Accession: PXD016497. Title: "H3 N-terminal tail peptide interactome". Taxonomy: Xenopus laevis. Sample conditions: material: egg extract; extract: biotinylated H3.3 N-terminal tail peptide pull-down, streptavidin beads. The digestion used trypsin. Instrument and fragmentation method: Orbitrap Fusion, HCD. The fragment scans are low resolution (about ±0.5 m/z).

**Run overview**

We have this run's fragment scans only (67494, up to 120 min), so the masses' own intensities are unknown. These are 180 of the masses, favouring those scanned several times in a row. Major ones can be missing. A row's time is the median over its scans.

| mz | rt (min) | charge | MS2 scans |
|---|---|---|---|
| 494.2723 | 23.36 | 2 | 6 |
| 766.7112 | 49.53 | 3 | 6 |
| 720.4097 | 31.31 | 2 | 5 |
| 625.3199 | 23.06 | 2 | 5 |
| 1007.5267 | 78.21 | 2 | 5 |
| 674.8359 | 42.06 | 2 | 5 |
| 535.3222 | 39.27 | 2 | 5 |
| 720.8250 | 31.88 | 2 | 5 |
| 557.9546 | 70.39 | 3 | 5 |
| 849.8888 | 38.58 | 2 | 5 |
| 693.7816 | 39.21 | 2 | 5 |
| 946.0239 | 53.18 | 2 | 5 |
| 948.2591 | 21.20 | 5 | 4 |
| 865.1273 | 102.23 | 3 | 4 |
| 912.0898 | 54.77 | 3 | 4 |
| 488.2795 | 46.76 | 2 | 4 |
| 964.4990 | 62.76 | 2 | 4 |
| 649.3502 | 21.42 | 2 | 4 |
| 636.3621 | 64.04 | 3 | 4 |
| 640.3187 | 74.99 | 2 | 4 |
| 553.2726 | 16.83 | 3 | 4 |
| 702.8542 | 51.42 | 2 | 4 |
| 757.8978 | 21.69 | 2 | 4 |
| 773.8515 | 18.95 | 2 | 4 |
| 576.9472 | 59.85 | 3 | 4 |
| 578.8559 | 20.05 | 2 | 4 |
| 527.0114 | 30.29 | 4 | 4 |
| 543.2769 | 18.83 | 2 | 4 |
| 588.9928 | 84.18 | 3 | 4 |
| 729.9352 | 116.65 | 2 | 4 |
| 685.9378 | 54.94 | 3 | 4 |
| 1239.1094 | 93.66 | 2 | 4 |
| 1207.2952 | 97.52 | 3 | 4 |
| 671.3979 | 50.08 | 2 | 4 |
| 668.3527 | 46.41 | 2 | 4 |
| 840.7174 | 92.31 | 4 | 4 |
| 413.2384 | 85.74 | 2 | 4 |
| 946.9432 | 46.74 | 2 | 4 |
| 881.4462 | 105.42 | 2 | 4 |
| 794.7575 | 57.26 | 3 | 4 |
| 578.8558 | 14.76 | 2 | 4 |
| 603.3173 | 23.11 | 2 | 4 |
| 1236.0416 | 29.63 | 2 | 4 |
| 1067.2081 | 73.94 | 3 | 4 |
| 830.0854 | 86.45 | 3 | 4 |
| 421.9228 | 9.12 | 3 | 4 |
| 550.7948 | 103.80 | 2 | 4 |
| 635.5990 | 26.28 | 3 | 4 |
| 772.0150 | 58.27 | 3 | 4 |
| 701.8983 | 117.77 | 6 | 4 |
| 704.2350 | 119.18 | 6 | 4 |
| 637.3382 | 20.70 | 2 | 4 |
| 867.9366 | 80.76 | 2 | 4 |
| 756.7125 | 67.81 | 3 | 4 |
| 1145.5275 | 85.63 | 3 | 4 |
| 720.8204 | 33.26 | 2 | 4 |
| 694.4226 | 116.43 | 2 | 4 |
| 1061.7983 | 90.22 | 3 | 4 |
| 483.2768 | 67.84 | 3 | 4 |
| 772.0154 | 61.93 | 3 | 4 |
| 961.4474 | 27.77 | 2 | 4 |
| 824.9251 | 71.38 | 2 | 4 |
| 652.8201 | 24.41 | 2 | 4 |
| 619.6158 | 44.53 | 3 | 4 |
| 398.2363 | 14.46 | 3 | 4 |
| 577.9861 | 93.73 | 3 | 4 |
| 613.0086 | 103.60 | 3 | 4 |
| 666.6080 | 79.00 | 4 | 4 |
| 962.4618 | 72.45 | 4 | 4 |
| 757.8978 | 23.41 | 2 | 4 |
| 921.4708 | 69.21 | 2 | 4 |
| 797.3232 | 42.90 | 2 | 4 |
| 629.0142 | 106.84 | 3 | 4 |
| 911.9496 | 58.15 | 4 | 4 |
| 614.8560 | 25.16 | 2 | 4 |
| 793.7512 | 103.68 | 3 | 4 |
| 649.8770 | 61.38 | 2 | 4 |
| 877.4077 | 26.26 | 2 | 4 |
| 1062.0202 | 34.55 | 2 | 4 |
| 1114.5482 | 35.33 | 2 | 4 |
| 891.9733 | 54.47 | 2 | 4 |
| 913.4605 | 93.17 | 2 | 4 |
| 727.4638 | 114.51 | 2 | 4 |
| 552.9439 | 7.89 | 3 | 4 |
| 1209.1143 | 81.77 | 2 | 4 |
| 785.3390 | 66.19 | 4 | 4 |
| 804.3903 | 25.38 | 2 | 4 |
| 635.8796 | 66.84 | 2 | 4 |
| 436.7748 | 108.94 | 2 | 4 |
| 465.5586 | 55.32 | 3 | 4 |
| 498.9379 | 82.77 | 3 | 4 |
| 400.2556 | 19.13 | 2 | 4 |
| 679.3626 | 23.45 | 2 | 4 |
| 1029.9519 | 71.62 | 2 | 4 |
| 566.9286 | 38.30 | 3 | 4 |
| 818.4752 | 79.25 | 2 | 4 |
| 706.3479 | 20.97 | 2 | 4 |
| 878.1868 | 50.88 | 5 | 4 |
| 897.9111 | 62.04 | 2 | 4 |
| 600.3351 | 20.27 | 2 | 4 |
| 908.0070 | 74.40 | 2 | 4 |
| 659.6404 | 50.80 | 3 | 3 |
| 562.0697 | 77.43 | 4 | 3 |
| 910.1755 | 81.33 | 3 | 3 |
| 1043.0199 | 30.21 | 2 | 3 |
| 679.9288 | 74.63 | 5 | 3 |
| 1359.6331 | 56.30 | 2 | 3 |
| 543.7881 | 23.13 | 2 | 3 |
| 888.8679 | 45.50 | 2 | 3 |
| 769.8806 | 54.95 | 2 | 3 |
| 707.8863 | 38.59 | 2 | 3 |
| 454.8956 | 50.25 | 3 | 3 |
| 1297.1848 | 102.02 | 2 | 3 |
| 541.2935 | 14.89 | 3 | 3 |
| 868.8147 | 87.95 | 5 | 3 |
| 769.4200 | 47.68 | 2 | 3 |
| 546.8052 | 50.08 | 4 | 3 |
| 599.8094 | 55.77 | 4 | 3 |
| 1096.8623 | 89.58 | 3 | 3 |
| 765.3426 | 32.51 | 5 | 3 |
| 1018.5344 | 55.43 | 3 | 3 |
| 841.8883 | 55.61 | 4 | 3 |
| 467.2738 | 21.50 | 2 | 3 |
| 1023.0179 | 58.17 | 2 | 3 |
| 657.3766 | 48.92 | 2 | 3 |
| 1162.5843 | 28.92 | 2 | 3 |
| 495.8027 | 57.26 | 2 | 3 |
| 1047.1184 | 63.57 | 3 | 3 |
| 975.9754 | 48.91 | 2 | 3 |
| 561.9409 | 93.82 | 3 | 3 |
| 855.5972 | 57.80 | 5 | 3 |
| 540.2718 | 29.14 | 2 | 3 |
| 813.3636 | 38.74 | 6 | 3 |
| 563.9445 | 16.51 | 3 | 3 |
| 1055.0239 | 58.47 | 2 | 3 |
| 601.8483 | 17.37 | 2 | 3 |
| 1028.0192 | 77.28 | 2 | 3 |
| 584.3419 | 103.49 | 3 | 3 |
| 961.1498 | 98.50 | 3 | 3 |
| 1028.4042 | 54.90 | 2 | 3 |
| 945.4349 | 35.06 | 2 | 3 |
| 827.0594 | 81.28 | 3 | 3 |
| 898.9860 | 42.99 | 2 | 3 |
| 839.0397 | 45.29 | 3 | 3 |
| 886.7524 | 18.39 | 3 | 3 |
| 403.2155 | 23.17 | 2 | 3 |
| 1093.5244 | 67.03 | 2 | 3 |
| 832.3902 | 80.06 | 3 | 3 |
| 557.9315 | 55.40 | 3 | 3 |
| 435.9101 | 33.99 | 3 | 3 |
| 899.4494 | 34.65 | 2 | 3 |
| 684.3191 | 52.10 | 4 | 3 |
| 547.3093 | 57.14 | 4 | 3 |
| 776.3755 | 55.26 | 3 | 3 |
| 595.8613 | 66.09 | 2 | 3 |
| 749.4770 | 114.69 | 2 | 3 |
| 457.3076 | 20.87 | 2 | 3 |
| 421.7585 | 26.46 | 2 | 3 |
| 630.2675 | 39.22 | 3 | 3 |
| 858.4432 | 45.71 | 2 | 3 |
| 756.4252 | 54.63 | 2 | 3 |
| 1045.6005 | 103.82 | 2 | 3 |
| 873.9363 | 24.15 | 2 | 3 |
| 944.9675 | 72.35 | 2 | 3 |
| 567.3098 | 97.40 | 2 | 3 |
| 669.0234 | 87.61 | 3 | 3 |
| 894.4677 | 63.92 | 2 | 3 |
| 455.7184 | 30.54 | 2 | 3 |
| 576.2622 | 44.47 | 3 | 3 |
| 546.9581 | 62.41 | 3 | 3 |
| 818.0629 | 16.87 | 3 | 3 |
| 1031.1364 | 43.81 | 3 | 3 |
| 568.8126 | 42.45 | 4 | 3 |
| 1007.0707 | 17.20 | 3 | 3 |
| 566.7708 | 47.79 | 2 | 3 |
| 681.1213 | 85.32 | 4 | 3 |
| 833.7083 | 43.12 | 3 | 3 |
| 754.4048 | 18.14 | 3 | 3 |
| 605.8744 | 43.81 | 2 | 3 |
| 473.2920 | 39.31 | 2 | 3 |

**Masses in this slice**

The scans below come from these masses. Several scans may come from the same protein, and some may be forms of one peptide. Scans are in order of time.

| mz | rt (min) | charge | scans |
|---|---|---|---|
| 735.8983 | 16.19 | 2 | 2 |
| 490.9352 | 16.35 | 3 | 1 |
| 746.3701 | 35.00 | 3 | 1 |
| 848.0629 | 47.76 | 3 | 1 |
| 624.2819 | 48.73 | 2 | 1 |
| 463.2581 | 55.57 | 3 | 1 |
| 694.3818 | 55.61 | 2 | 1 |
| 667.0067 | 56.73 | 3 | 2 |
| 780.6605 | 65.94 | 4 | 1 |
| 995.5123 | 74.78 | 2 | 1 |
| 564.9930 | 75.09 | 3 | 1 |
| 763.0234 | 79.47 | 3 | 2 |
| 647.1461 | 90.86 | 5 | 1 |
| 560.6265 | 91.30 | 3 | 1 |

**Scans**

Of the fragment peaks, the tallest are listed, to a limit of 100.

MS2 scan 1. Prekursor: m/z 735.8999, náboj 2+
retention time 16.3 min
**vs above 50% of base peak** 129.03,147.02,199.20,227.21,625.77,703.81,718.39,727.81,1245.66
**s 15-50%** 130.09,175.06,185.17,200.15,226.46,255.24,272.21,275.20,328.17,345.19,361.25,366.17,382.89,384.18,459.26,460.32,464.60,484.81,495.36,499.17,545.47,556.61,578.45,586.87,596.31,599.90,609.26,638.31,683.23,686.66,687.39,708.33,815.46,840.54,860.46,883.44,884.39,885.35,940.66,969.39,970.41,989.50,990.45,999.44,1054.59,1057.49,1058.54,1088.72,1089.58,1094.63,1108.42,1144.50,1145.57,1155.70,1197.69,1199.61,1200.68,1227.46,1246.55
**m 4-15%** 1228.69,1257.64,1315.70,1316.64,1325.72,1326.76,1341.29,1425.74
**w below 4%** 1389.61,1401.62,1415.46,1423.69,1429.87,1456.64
Assignments:
m/z 175.06: y1
m/z 199.20: a2
m/z 227.21: b2
m/z 272.21: y2
m/z 366.17: b3-NH3 or y7^2+
m/z 495.36: y9^2+
m/z 545.47: y5
m/z 727.81: precursor-NH3^2+
m/z 860.46: y8
m/z 989.50: y9
m/z 1088.72: y10
m/z 1094.63: b10-H2O
m/z 1199.61: b11
Sequence: LIRVEEGESVSPR, probability 99%
Source protein: Nuclear pore complex protein Nup160 (XELAEV_18021930mg, A0A974HN51)

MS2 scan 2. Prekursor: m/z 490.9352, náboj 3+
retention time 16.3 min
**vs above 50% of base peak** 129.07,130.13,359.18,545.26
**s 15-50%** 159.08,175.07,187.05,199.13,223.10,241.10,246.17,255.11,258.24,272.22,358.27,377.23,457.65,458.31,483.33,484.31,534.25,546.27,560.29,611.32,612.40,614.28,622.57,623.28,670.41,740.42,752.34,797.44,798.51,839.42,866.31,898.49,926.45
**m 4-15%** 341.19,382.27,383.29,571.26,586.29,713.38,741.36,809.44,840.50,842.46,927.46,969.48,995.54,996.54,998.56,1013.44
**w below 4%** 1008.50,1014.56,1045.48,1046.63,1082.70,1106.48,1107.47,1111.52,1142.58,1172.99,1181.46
Same neutral mass as scan 1, in a different charge state and at about the same time. The peaks in common include that scan's y1, y2 and y5.
Assignments:
m/z 175.07: y1
m/z 199.13: a2
m/z 255.11: y2-NH3
m/z 272.22: y2
m/z 341.19: y3-H2O
m/z 359.18: y3
m/z 383.29: b3
m/z 458.31: y4
m/z 545.26: y5
m/z 546.27: y5 isotope
m/z 611.32: b5
m/z 612.40: b5 isotope
m/z 623.28: y11^2+
m/z 670.41: y12-H2O^2+
m/z 713.38: y7-H2O
m/z 740.42: b6
m/z 797.44: b7
m/z 798.51: b7 isotope
m/z 842.46: y8-H2O
m/z 926.45: b8
m/z 927.46: b8 isotope
m/z 1013.44: b9
m/z 1014.56: b9 isotope
Sequence: LIRVEEGESVSPR, probability 99%
Source protein: Nuclear pore complex protein Nup160 (XELAEV_18021930mg, A0A974HN51)

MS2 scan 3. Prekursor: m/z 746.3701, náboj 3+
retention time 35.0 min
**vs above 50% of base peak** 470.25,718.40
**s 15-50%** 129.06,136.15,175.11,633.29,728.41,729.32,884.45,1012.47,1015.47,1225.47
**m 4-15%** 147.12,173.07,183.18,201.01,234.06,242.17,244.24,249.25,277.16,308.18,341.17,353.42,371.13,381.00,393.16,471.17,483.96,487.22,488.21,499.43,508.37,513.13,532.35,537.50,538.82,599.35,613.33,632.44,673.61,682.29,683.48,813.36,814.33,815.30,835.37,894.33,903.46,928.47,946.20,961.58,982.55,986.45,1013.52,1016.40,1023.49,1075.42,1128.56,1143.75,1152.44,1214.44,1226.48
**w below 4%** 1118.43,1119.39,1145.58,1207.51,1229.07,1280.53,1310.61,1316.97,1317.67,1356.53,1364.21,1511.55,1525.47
Assignments:
m/z 129.06: y1-H2O
m/z 136.15: immonium Y
m/z 147.12: y1
m/z 234.06: y2
m/z 308.18: b3
m/z 371.13: y3
m/z 508.37: y9^2+
m/z 682.29: b7-H2O or y6-H2O
m/z 813.36: b8
m/z 815.30: y7
m/z 884.45: b9
m/z 928.47: y8
m/z 1012.47: b10
m/z 1013.52: b10 isotope
m/z 1015.47: y9
m/z 1016.40: y9 isotope
m/z 1128.56: y10
m/z 1225.47: y11
m/z 1226.48: y11 isotope
Sequence: GIHYGGDIAQPISIDSNQHSK, probability 98%
Source protein: Kinetochore protein Spc24 (spc24, Q6NRW3)

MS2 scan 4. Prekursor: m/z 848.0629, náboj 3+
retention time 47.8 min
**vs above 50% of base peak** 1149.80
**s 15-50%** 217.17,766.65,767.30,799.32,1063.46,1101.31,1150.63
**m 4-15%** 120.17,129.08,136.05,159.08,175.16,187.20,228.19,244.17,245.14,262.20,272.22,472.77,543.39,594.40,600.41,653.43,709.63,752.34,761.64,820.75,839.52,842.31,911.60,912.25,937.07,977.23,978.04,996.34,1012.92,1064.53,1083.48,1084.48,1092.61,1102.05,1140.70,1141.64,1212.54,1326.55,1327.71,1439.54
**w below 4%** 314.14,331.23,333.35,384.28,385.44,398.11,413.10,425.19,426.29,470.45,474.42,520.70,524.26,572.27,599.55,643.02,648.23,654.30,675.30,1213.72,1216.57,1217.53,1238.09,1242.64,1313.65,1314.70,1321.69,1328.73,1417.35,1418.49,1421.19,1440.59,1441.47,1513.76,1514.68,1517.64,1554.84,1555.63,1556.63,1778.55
Assignments:
m/z 136.05: immonium Y
m/z 175.16: y1
m/z 217.17: a2
m/z 244.17: y2-H2O
m/z 245.14: b2
m/z 262.20: y2
m/z 314.14: a3
m/z 425.19: y3
m/z 524.26: y4
m/z 653.43: y5
m/z 654.30: y5 isotope
m/z 752.34: y6
m/z 766.65: y20^3+
m/z 799.32: y21^3+
m/z 996.34: y8
m/z 1083.48: y9
m/z 1101.31: y19^2+
m/z 1149.80: y20^2+
m/z 1212.54: y10
m/z 1213.72: y10 isotope
m/z 1216.57: b11
m/z 1217.53: b11 isotope
m/z 1326.55: y11
m/z 1439.54: y12
m/z 1440.59: y12 isotope
m/z 1554.84: y13
Sequence: FPPPSGYNKDINESDEVEVYSR, probability 99%
Source protein: Fragile X messenger ribonucleoprotein 1 homolog B (fmr1-b, Q2KHP9)

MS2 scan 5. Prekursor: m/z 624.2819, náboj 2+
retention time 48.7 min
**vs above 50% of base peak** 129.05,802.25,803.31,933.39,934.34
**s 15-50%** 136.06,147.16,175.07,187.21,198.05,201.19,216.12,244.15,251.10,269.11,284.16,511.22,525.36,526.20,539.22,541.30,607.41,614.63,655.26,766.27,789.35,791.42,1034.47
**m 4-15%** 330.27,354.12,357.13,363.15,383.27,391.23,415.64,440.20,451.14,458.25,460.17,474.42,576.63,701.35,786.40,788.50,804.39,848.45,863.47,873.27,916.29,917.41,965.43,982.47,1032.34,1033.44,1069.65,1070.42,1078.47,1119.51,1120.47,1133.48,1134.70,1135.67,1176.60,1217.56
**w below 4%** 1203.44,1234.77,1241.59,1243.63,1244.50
Assignments:
m/z 129.05: b2
m/z 136.06: immonium Y
m/z 175.07: y1
m/z 198.05: b3-H2O
m/z 216.12: b3
m/z 363.15: y3
m/z 526.20: y4
m/z 655.26: y5
m/z 802.25: y6
m/z 916.29: y7-NH3
m/z 933.39: y7
m/z 934.34: y7 isotope
m/z 1032.34: y8
m/z 1119.51: y9
m/z 1176.60: y10
Sequence: AGSVMFEYGMR, probability 99%
Source protein: Nuclear pore complex protein Nup160 (XELAEV_18021930mg, A0A974HN51)

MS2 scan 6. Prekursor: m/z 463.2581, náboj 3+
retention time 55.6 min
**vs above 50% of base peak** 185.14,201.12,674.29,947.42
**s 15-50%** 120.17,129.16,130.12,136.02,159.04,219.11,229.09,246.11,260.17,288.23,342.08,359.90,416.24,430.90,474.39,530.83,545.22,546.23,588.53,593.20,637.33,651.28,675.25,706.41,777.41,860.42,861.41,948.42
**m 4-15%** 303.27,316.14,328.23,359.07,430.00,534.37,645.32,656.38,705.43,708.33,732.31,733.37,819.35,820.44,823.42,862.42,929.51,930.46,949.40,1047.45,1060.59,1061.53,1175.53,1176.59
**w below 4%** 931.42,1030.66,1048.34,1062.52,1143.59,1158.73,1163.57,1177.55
Assignments:
m/z 130.12: y1-NH3
m/z 159.04: immonium W
m/z 185.14: a2
m/z 303.27: y2
m/z 328.23: b3
m/z 416.24: y3
m/z 430.90: y6^2+
m/z 474.39: y7^2+
m/z 530.83: y8^2+
m/z 534.37: b9-H2O^2+
m/z 545.22: y4
m/z 588.53: y9^2+
m/z 645.32: y10^2+
m/z 674.29: y5
m/z 675.25: y5 isotope
m/z 860.42: y6
m/z 861.41: y6 isotope
m/z 947.42: y7
m/z 948.42: y7 isotope
m/z 1060.59: y8
m/z 1061.53: y8 isotope
m/z 1175.53: y9
m/z 1176.59: y9 isotope
Sequence: VLDLSWEELRK, probability 99%
Source protein: Nuclear pore complex protein Nup160 (XELAEV_18021930mg, A0A974HN51)

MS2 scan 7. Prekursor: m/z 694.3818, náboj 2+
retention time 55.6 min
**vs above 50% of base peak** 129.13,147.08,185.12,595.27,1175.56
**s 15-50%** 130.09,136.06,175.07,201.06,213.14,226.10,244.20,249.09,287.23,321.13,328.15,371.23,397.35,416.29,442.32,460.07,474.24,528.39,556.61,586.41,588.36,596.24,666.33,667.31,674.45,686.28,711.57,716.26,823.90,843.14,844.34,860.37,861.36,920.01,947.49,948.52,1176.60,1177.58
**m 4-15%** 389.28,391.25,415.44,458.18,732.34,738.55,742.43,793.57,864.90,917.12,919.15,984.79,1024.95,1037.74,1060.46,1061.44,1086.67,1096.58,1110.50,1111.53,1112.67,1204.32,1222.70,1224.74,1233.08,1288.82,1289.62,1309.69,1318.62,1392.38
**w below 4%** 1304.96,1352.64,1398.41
The same neutral mass as scan 6, in a different charge state and at about the same time. Shared peaks include that scan's y3, y5, y6, y7, y7^2+, y8, y9 and y9^2+.
Assignments:
m/z 129.13: y1-H2O
m/z 147.08: y1
m/z 185.12: a2
m/z 213.14: b2
m/z 328.15: b3
m/z 416.29: y3
m/z 474.24: y7^2+
m/z 588.36: y9^2+
m/z 674.45: y5
m/z 860.37: y6
m/z 947.49: y7
m/z 1060.46: y8
m/z 1061.44: y8 isotope
m/z 1175.56: y9
m/z 1176.60: y9 isotope
m/z 1224.74: b10-NH3
m/z 1288.82: y10
Sequence: VLDLSWEELRK, probability 99%
Source protein: Nuclear pore complex protein Nup160 (XELAEV_18021930mg, A0A974HN51)

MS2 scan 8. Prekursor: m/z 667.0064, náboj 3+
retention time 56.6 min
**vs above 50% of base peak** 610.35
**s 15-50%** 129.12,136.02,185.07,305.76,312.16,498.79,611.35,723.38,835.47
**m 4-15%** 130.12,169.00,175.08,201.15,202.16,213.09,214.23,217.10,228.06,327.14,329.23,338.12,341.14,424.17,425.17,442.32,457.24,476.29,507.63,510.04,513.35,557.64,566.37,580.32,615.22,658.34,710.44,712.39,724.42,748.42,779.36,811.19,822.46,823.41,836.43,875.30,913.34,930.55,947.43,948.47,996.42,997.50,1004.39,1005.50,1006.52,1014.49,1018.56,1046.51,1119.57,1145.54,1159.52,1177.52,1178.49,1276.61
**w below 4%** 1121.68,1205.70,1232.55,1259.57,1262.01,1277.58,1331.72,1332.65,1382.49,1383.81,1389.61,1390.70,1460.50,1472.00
Assignments:
m/z 136.02: immonium Y
m/z 175.08: y1
m/z 305.76: y6^2+
m/z 312.16: y3-NH3
m/z 329.23: y3
m/z 424.17: y4-H2O
m/z 425.17: y4-NH3
m/z 442.32: y4
m/z 457.24: b8^2+
m/z 498.79: b9-H2O^2+
m/z 507.63: b9^2+
m/z 513.35: y5
m/z 580.32: b10-H2O^2+
m/z 610.35: y6
m/z 611.35: y6 isotope
m/z 615.22: b5
m/z 712.39: b6
m/z 723.38: y7
m/z 724.42: y7 isotope
m/z 779.36: b14^2+
m/z 822.46: y8
m/z 823.41: y8 isotope
m/z 913.34: b8
m/z 996.42: b9-H2O
m/z 997.50: b9-H2O isotope
m/z 1014.49: b9
m/z 1159.52: b10-H2O
m/z 1177.52: b10
m/z 1178.49: b10 isotope
m/z 1259.57: b11-NH3
m/z 1276.61: b11
m/z 1277.58: b11 isotope
m/z 1389.61: b12
m/z 1390.70: b12 isotope
Sequence: TNFHDPSNTYVIPAIPGR, probability 99%
Source protein: Nuclear pore complex protein Nup160 (XELAEV_18021930mg, A0A974HN51)

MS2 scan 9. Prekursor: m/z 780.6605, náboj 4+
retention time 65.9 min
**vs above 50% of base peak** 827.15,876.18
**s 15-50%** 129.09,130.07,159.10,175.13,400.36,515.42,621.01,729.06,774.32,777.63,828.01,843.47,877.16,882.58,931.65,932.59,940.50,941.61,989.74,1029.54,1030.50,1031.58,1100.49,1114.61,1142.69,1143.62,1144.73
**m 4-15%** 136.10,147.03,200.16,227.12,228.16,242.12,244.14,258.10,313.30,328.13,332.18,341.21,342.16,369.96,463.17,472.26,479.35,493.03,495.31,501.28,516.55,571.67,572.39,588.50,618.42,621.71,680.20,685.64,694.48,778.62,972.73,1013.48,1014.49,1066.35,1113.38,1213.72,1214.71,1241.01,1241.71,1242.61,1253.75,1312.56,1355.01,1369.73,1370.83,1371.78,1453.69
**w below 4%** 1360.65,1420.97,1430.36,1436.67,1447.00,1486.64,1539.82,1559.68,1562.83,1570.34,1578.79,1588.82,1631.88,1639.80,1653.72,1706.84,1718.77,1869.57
Assignments:
m/z 136.10: immonium Y
m/z 159.10: immonium W
m/z 175.13: y1
m/z 227.12: b2
m/z 244.14: y4^2+
m/z 400.36: y3
m/z 515.42: b8^2+
m/z 685.64: b11^2+ or y13-H2O^2+
m/z 694.48: y13^2+ or y7-H2O
m/z 729.06: y14-H3PO4^2+
m/z 827.15: y16-H3PO4^2+ or y15^2+
m/z 843.47: b7
m/z 876.18: y16^2+
m/z 989.74: y18^2+
m/z 1013.48: b18-H3PO4^2+
m/z 1029.54: b8
m/z 1030.50: b8 isotope
m/z 1114.61: a9
m/z 1142.69: b9
m/z 1143.62: b9 isotope
m/z 1213.72: a10
m/z 1241.71: b10
m/z 1242.61: b10 isotope
m/z 1653.72: y15
Sequence: LIRPEYAWIVQPVS[Phospho]GAVYERPGASPKR, probability 55%; LIRPEYAWIVQPVSGAVYERPGAS[Phospho]PKR, probability 25%; LIRPEYAWIVQPVSGAVY[Phospho]ERPGASPKR, probability 10%
These differ only in where the modification sits.
Source protein: Nuclear pore complex protein Nup160 (XELAEV_18021930mg, A0A974HN51)

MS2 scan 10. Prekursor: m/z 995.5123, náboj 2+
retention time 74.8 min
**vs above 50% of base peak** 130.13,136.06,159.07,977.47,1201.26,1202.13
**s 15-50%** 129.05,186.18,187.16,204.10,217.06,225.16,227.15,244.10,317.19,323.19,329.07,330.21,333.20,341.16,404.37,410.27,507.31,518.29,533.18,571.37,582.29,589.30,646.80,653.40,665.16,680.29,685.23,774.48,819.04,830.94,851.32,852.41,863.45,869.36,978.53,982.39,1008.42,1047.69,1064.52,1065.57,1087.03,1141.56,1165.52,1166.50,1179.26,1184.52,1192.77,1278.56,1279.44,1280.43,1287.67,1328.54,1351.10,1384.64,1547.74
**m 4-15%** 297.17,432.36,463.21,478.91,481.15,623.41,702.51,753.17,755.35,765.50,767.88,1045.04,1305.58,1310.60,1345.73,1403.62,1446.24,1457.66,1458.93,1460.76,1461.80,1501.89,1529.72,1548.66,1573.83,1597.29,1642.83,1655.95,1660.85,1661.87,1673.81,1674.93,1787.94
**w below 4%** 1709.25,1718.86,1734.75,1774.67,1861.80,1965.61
Assignments:
m/z 129.05: y1-H2O
m/z 186.18: y2-H2O
m/z 204.10: y2
m/z 217.06: b2
m/z 317.19: y3
m/z 330.21: b3
m/z 432.36: y4
m/z 533.18: y5
m/z 680.29: y6
m/z 765.50: y14-H2O^2+
m/z 774.48: y14^2+
m/z 830.94: y15^2+
m/z 851.32: b8-H2O
m/z 863.45: y8-NH3
m/z 869.36: b8
m/z 982.39: b9
m/z 1008.42: y9
m/z 1310.60: b12
m/z 1345.73: y12
m/z 1457.66: b13
m/z 1460.76: y13
m/z 1529.72: y14-H2O
m/z 1547.74: y14
m/z 1548.66: y14 isotope
m/z 1642.83: y15-H2O
m/z 1655.95: b15-H2O
m/z 1660.85: y15
m/z 1661.87: y15 isotope
m/z 1673.81: b15
m/z 1674.93: b15 isotope
Sequence: SEIISDSHIQSIFTDIGK, probability 99%
Source protein: Nuclear pore complex protein Nup160 (XELAEV_18021930mg, A0A974HN51)

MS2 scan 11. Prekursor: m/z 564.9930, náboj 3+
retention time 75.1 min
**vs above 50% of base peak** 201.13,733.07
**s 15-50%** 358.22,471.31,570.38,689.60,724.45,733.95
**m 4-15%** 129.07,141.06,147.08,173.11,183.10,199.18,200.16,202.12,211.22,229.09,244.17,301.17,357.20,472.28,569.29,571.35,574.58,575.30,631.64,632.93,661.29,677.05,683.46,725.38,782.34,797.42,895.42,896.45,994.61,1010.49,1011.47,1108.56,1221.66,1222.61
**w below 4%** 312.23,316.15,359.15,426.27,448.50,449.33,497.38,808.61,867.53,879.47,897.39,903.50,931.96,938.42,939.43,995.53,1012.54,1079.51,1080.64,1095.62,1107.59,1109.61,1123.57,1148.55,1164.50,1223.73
Assignments:
m/z 129.07: y1-H2O
m/z 147.08: y1
m/z 201.13: a2
m/z 229.09: b2
m/z 244.17: y2
m/z 301.17: y3
m/z 316.15: b3
m/z 358.22: y4
m/z 359.15: y4 isotope
m/z 471.31: y5
m/z 472.28: y5 isotope
m/z 570.38: y6
m/z 571.35: y6 isotope
m/z 632.93: y12^2+
m/z 683.46: y7
m/z 689.60: y13^2+
m/z 733.07: y14^2+
m/z 797.42: b7 or y8
m/z 896.45: b8 or y9
m/z 1010.49: b9
m/z 1108.56: y11
m/z 1109.61: y11 isotope
m/z 1123.57: b10
m/z 1222.61: b11
m/z 1223.73: b11 isotope
Sequence: DLSLRPDVNLVIGGPK, probability 99%
Source protein: Nuclear pore complex protein Nup160 (XELAEV_18021930mg, A0A974HN51)

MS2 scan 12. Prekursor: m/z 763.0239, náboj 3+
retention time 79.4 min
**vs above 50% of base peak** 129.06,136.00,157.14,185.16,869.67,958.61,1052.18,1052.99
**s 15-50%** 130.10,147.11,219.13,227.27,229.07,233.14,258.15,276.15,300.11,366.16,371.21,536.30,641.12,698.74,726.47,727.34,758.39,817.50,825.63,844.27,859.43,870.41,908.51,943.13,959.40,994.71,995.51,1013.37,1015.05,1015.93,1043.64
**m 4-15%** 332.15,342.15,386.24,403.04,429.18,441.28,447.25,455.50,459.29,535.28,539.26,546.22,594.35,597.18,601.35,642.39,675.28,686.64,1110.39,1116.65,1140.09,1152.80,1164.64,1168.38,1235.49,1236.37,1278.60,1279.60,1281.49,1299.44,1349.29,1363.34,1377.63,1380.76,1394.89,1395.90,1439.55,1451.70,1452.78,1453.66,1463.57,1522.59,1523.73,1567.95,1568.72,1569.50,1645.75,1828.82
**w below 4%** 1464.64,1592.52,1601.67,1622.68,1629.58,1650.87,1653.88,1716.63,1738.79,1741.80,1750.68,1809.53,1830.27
Assignments:
m/z 129.06: y1-H2O
m/z 147.11: y1
m/z 157.14: a2
m/z 185.16: b2
m/z 258.15: y2-H2O
m/z 276.15: y2
m/z 300.11: b3
m/z 371.21: y3-H2O
m/z 403.04: b4
m/z 536.30: y4
m/z 726.47: y12^2+
m/z 869.67: y15^2+
m/z 943.13: y16^2+
m/z 994.71: y17^2+
m/z 1052.18: y18^2+
m/z 1164.64: y9
m/z 1380.76: y11
m/z 1451.70: y12
m/z 1522.59: y13
m/z 1650.87: y14
Sequence: ALDCFSQAASEVEREDFLEK, probability 99%
Source protein: Nuclear pore complex protein Nup160 (XELAEV_18021930mg, A0A974HN51)

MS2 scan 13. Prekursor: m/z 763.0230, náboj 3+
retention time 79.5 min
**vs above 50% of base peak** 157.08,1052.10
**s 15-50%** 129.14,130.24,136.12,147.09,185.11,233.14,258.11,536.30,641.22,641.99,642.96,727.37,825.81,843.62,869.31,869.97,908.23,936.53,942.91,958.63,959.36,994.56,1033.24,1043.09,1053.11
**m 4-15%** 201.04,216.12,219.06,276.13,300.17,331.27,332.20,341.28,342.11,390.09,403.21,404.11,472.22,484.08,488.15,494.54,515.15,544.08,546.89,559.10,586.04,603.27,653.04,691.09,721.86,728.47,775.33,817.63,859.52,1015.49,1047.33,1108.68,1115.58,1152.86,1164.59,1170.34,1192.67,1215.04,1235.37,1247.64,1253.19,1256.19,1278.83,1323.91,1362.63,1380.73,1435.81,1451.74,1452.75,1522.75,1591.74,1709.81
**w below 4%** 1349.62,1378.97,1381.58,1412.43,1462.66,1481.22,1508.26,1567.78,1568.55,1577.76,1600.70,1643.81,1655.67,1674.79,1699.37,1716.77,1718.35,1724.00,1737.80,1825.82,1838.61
Same precursor as scan 12 and at about the same time. Recurring here: scan 12's y4, y9, y11, y12, y13, y15^2+, y16^2+ and y18^2+.
Assignments:
m/z 129.14: y1-H2O
m/z 147.09: y1
m/z 157.08: a2
m/z 185.11: b2
m/z 258.11: y2-H2O
m/z 276.13: y2
m/z 300.17: b3
m/z 403.21: b4
m/z 536.30: y4
m/z 691.09: y11^2+
m/z 825.81: y14^2+
m/z 869.31: y15^2+
m/z 936.53: y7
m/z 942.91: y16^2+
m/z 994.56: y17^2+ or b10
m/z 1043.09: y18-H2O^2+
m/z 1052.10: y18^2+
m/z 1108.68: y19^2+
m/z 1164.59: y9
m/z 1362.63: y11-H2O
m/z 1380.73: y11
m/z 1381.58: y11 isotope
m/z 1451.74: y12
m/z 1452.75: y12 isotope
m/z 1522.75: y13
m/z 1737.80: y15
Sequence: ALDCFSQAASEVEREDFLEK, probability 99%
Source protein: Nuclear pore complex protein Nup160 (XELAEV_18021930mg, A0A974HN51)

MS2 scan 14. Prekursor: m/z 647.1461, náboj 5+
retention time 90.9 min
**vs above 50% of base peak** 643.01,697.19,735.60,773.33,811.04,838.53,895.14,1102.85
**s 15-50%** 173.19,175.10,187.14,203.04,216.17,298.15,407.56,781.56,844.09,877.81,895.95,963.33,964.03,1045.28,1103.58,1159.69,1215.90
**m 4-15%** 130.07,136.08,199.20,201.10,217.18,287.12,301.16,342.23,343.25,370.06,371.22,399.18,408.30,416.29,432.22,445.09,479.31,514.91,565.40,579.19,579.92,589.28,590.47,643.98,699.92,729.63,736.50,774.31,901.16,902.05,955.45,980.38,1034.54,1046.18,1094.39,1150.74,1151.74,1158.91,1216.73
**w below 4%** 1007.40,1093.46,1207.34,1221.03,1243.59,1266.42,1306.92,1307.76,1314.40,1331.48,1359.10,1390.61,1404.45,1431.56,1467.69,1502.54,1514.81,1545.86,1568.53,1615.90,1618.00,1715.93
Assignments:
m/z 136.08: immonium Y
m/z 175.10: y1
m/z 203.04: b2
m/z 287.12: y2-NH3 or y4^2+
m/z 298.15: b3-H2O
m/z 399.18: b4-H2O or y3-H2O
m/z 514.91: y8^2+ or b10^2+
m/z 579.19: y9^2+
m/z 643.01: y15^3+
m/z 697.19: y16^3+
m/z 699.92: y11^2+
m/z 735.60: y17^3+ or b19^3+
m/z 773.33: y18^3+
m/z 781.56: y12^2+
m/z 811.04: y19^3+
m/z 838.53: y13^2+
m/z 844.09: y20^3+
m/z 877.81: y21^3+
m/z 895.14: y14^2+
m/z 964.03: y15^2+
m/z 1045.28: y16^2+
m/z 1102.85: y17^2+ or b19^2+
m/z 1158.91: y18^2+
m/z 1215.90: y19^2+
Sequence: DSITNATVLLDYHLNYLKEVDQLRLER, probability 99%
Source protein: Fragile X messenger ribonucleoprotein 1 homolog B (fmr1-b, Q2KHP9) (or a close relative)

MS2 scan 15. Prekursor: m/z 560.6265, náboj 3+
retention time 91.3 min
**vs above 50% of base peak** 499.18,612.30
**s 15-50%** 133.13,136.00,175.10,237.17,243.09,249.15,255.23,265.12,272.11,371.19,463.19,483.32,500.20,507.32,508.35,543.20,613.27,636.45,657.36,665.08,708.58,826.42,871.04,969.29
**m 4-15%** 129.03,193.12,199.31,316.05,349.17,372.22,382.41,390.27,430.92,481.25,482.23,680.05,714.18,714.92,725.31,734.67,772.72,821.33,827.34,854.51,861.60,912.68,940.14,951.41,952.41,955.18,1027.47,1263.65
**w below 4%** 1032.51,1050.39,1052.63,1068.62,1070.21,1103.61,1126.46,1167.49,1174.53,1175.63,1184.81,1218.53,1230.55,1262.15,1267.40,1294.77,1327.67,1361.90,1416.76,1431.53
Assignments:
m/z 133.13: b2^2+
m/z 136.00: immonium Y
m/z 175.10: y1
m/z 237.17: a2
m/z 265.12: b2
m/z 272.11: y2
m/z 371.19: y3
m/z 372.22: y3 isotope
m/z 481.25: y4-H2O
m/z 482.23: y4-NH3
m/z 499.18: y4
m/z 500.20: y4 isotope
m/z 507.32: b4
m/z 612.30: y5
m/z 613.27: y5 isotope
m/z 708.58: y12^2+
m/z 725.31: b6
m/z 826.42: y7
m/z 827.34: y7 isotope
m/z 951.41: b8-H2O
m/z 969.29: b8
m/z 1050.39: b9-H2O
m/z 1068.62: b9
Sequence: TYLEFAEDVIQVPR, probability 99%
Source protein: Fragile X messenger ribonucleoprotein 1 homolog B (fmr1-b, Q2KHP9)

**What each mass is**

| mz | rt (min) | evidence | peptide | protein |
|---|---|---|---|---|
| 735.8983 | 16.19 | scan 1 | LIRVEEGESVSPR | Nuclear pore complex protein Nup160 (A0A974HN51) |
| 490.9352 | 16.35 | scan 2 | LIRVEEGESVSPR | Nuclear pore complex protein Nup160 (A0A974HN51) |
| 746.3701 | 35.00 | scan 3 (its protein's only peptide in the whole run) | GIHYGGDIAQPISIDSNQHSK | spc24 (rests on one peptide) |
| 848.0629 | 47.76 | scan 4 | FPPPSGYNKDINESDEVEVYSR | fmr1-b |
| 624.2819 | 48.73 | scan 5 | AGSVMFEYGMR | Nuclear pore complex protein Nup160 (A0A974HN51) |
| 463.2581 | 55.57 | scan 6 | VLDLSWEELRK | Nuclear pore complex protein Nup160 (A0A974HN51) |
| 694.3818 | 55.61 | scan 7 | VLDLSWEELRK | Nuclear pore complex protein Nup160 (A0A974HN51) |
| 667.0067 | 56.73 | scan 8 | TNFHDPSNTYVIPAIPGR | Nuclear pore complex protein Nup160 (A0A974HN51) |
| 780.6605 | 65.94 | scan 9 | LIRPEYAWIVQPVS[Phospho]GAVYERPGASPKR (site uncertain) | Nuclear pore complex protein Nup160 (A0A974HN51) |
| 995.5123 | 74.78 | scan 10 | SEIISDSHIQSIFTDIGK | Nuclear pore complex protein Nup160 (A0A974HN51) |
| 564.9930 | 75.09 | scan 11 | DLSLRPDVNLVIGGPK | Nuclear pore complex protein Nup160 (A0A974HN51) |
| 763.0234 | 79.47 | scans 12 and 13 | ALDCFSQAASEVEREDFLEK | Nuclear pore complex protein Nup160 (A0A974HN51) |
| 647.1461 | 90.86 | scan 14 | DSITNATVLLDYHLNYLKEVDQLRLER | fmr1-b (or a close relative) |
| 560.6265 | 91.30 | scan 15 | TYLEFAEDVIQVPR | fmr1-b |

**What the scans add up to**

- Scans 1, 2, 5, 6, 7, 8, 9, 10, 11, 12 and 13: 8 peptides of Nuclear pore complex protein Nup160 (XELAEV_18021930mg, A0A974HN51). These scans cover residues 63-78, 175-210, 489-499, 922-954, 1092-1102 and 1129-1155 of its 1435 residues.
- Scans 4, 14 and 15: 3 peptides of Fragile X messenger ribonucleoprotein 1 homolog B (fmr1-b, Q2KHP9). These scans cover residues 49-70, 277-290 and 342-368 of its 564 residues. 1 of the peptides could also come from a close relative.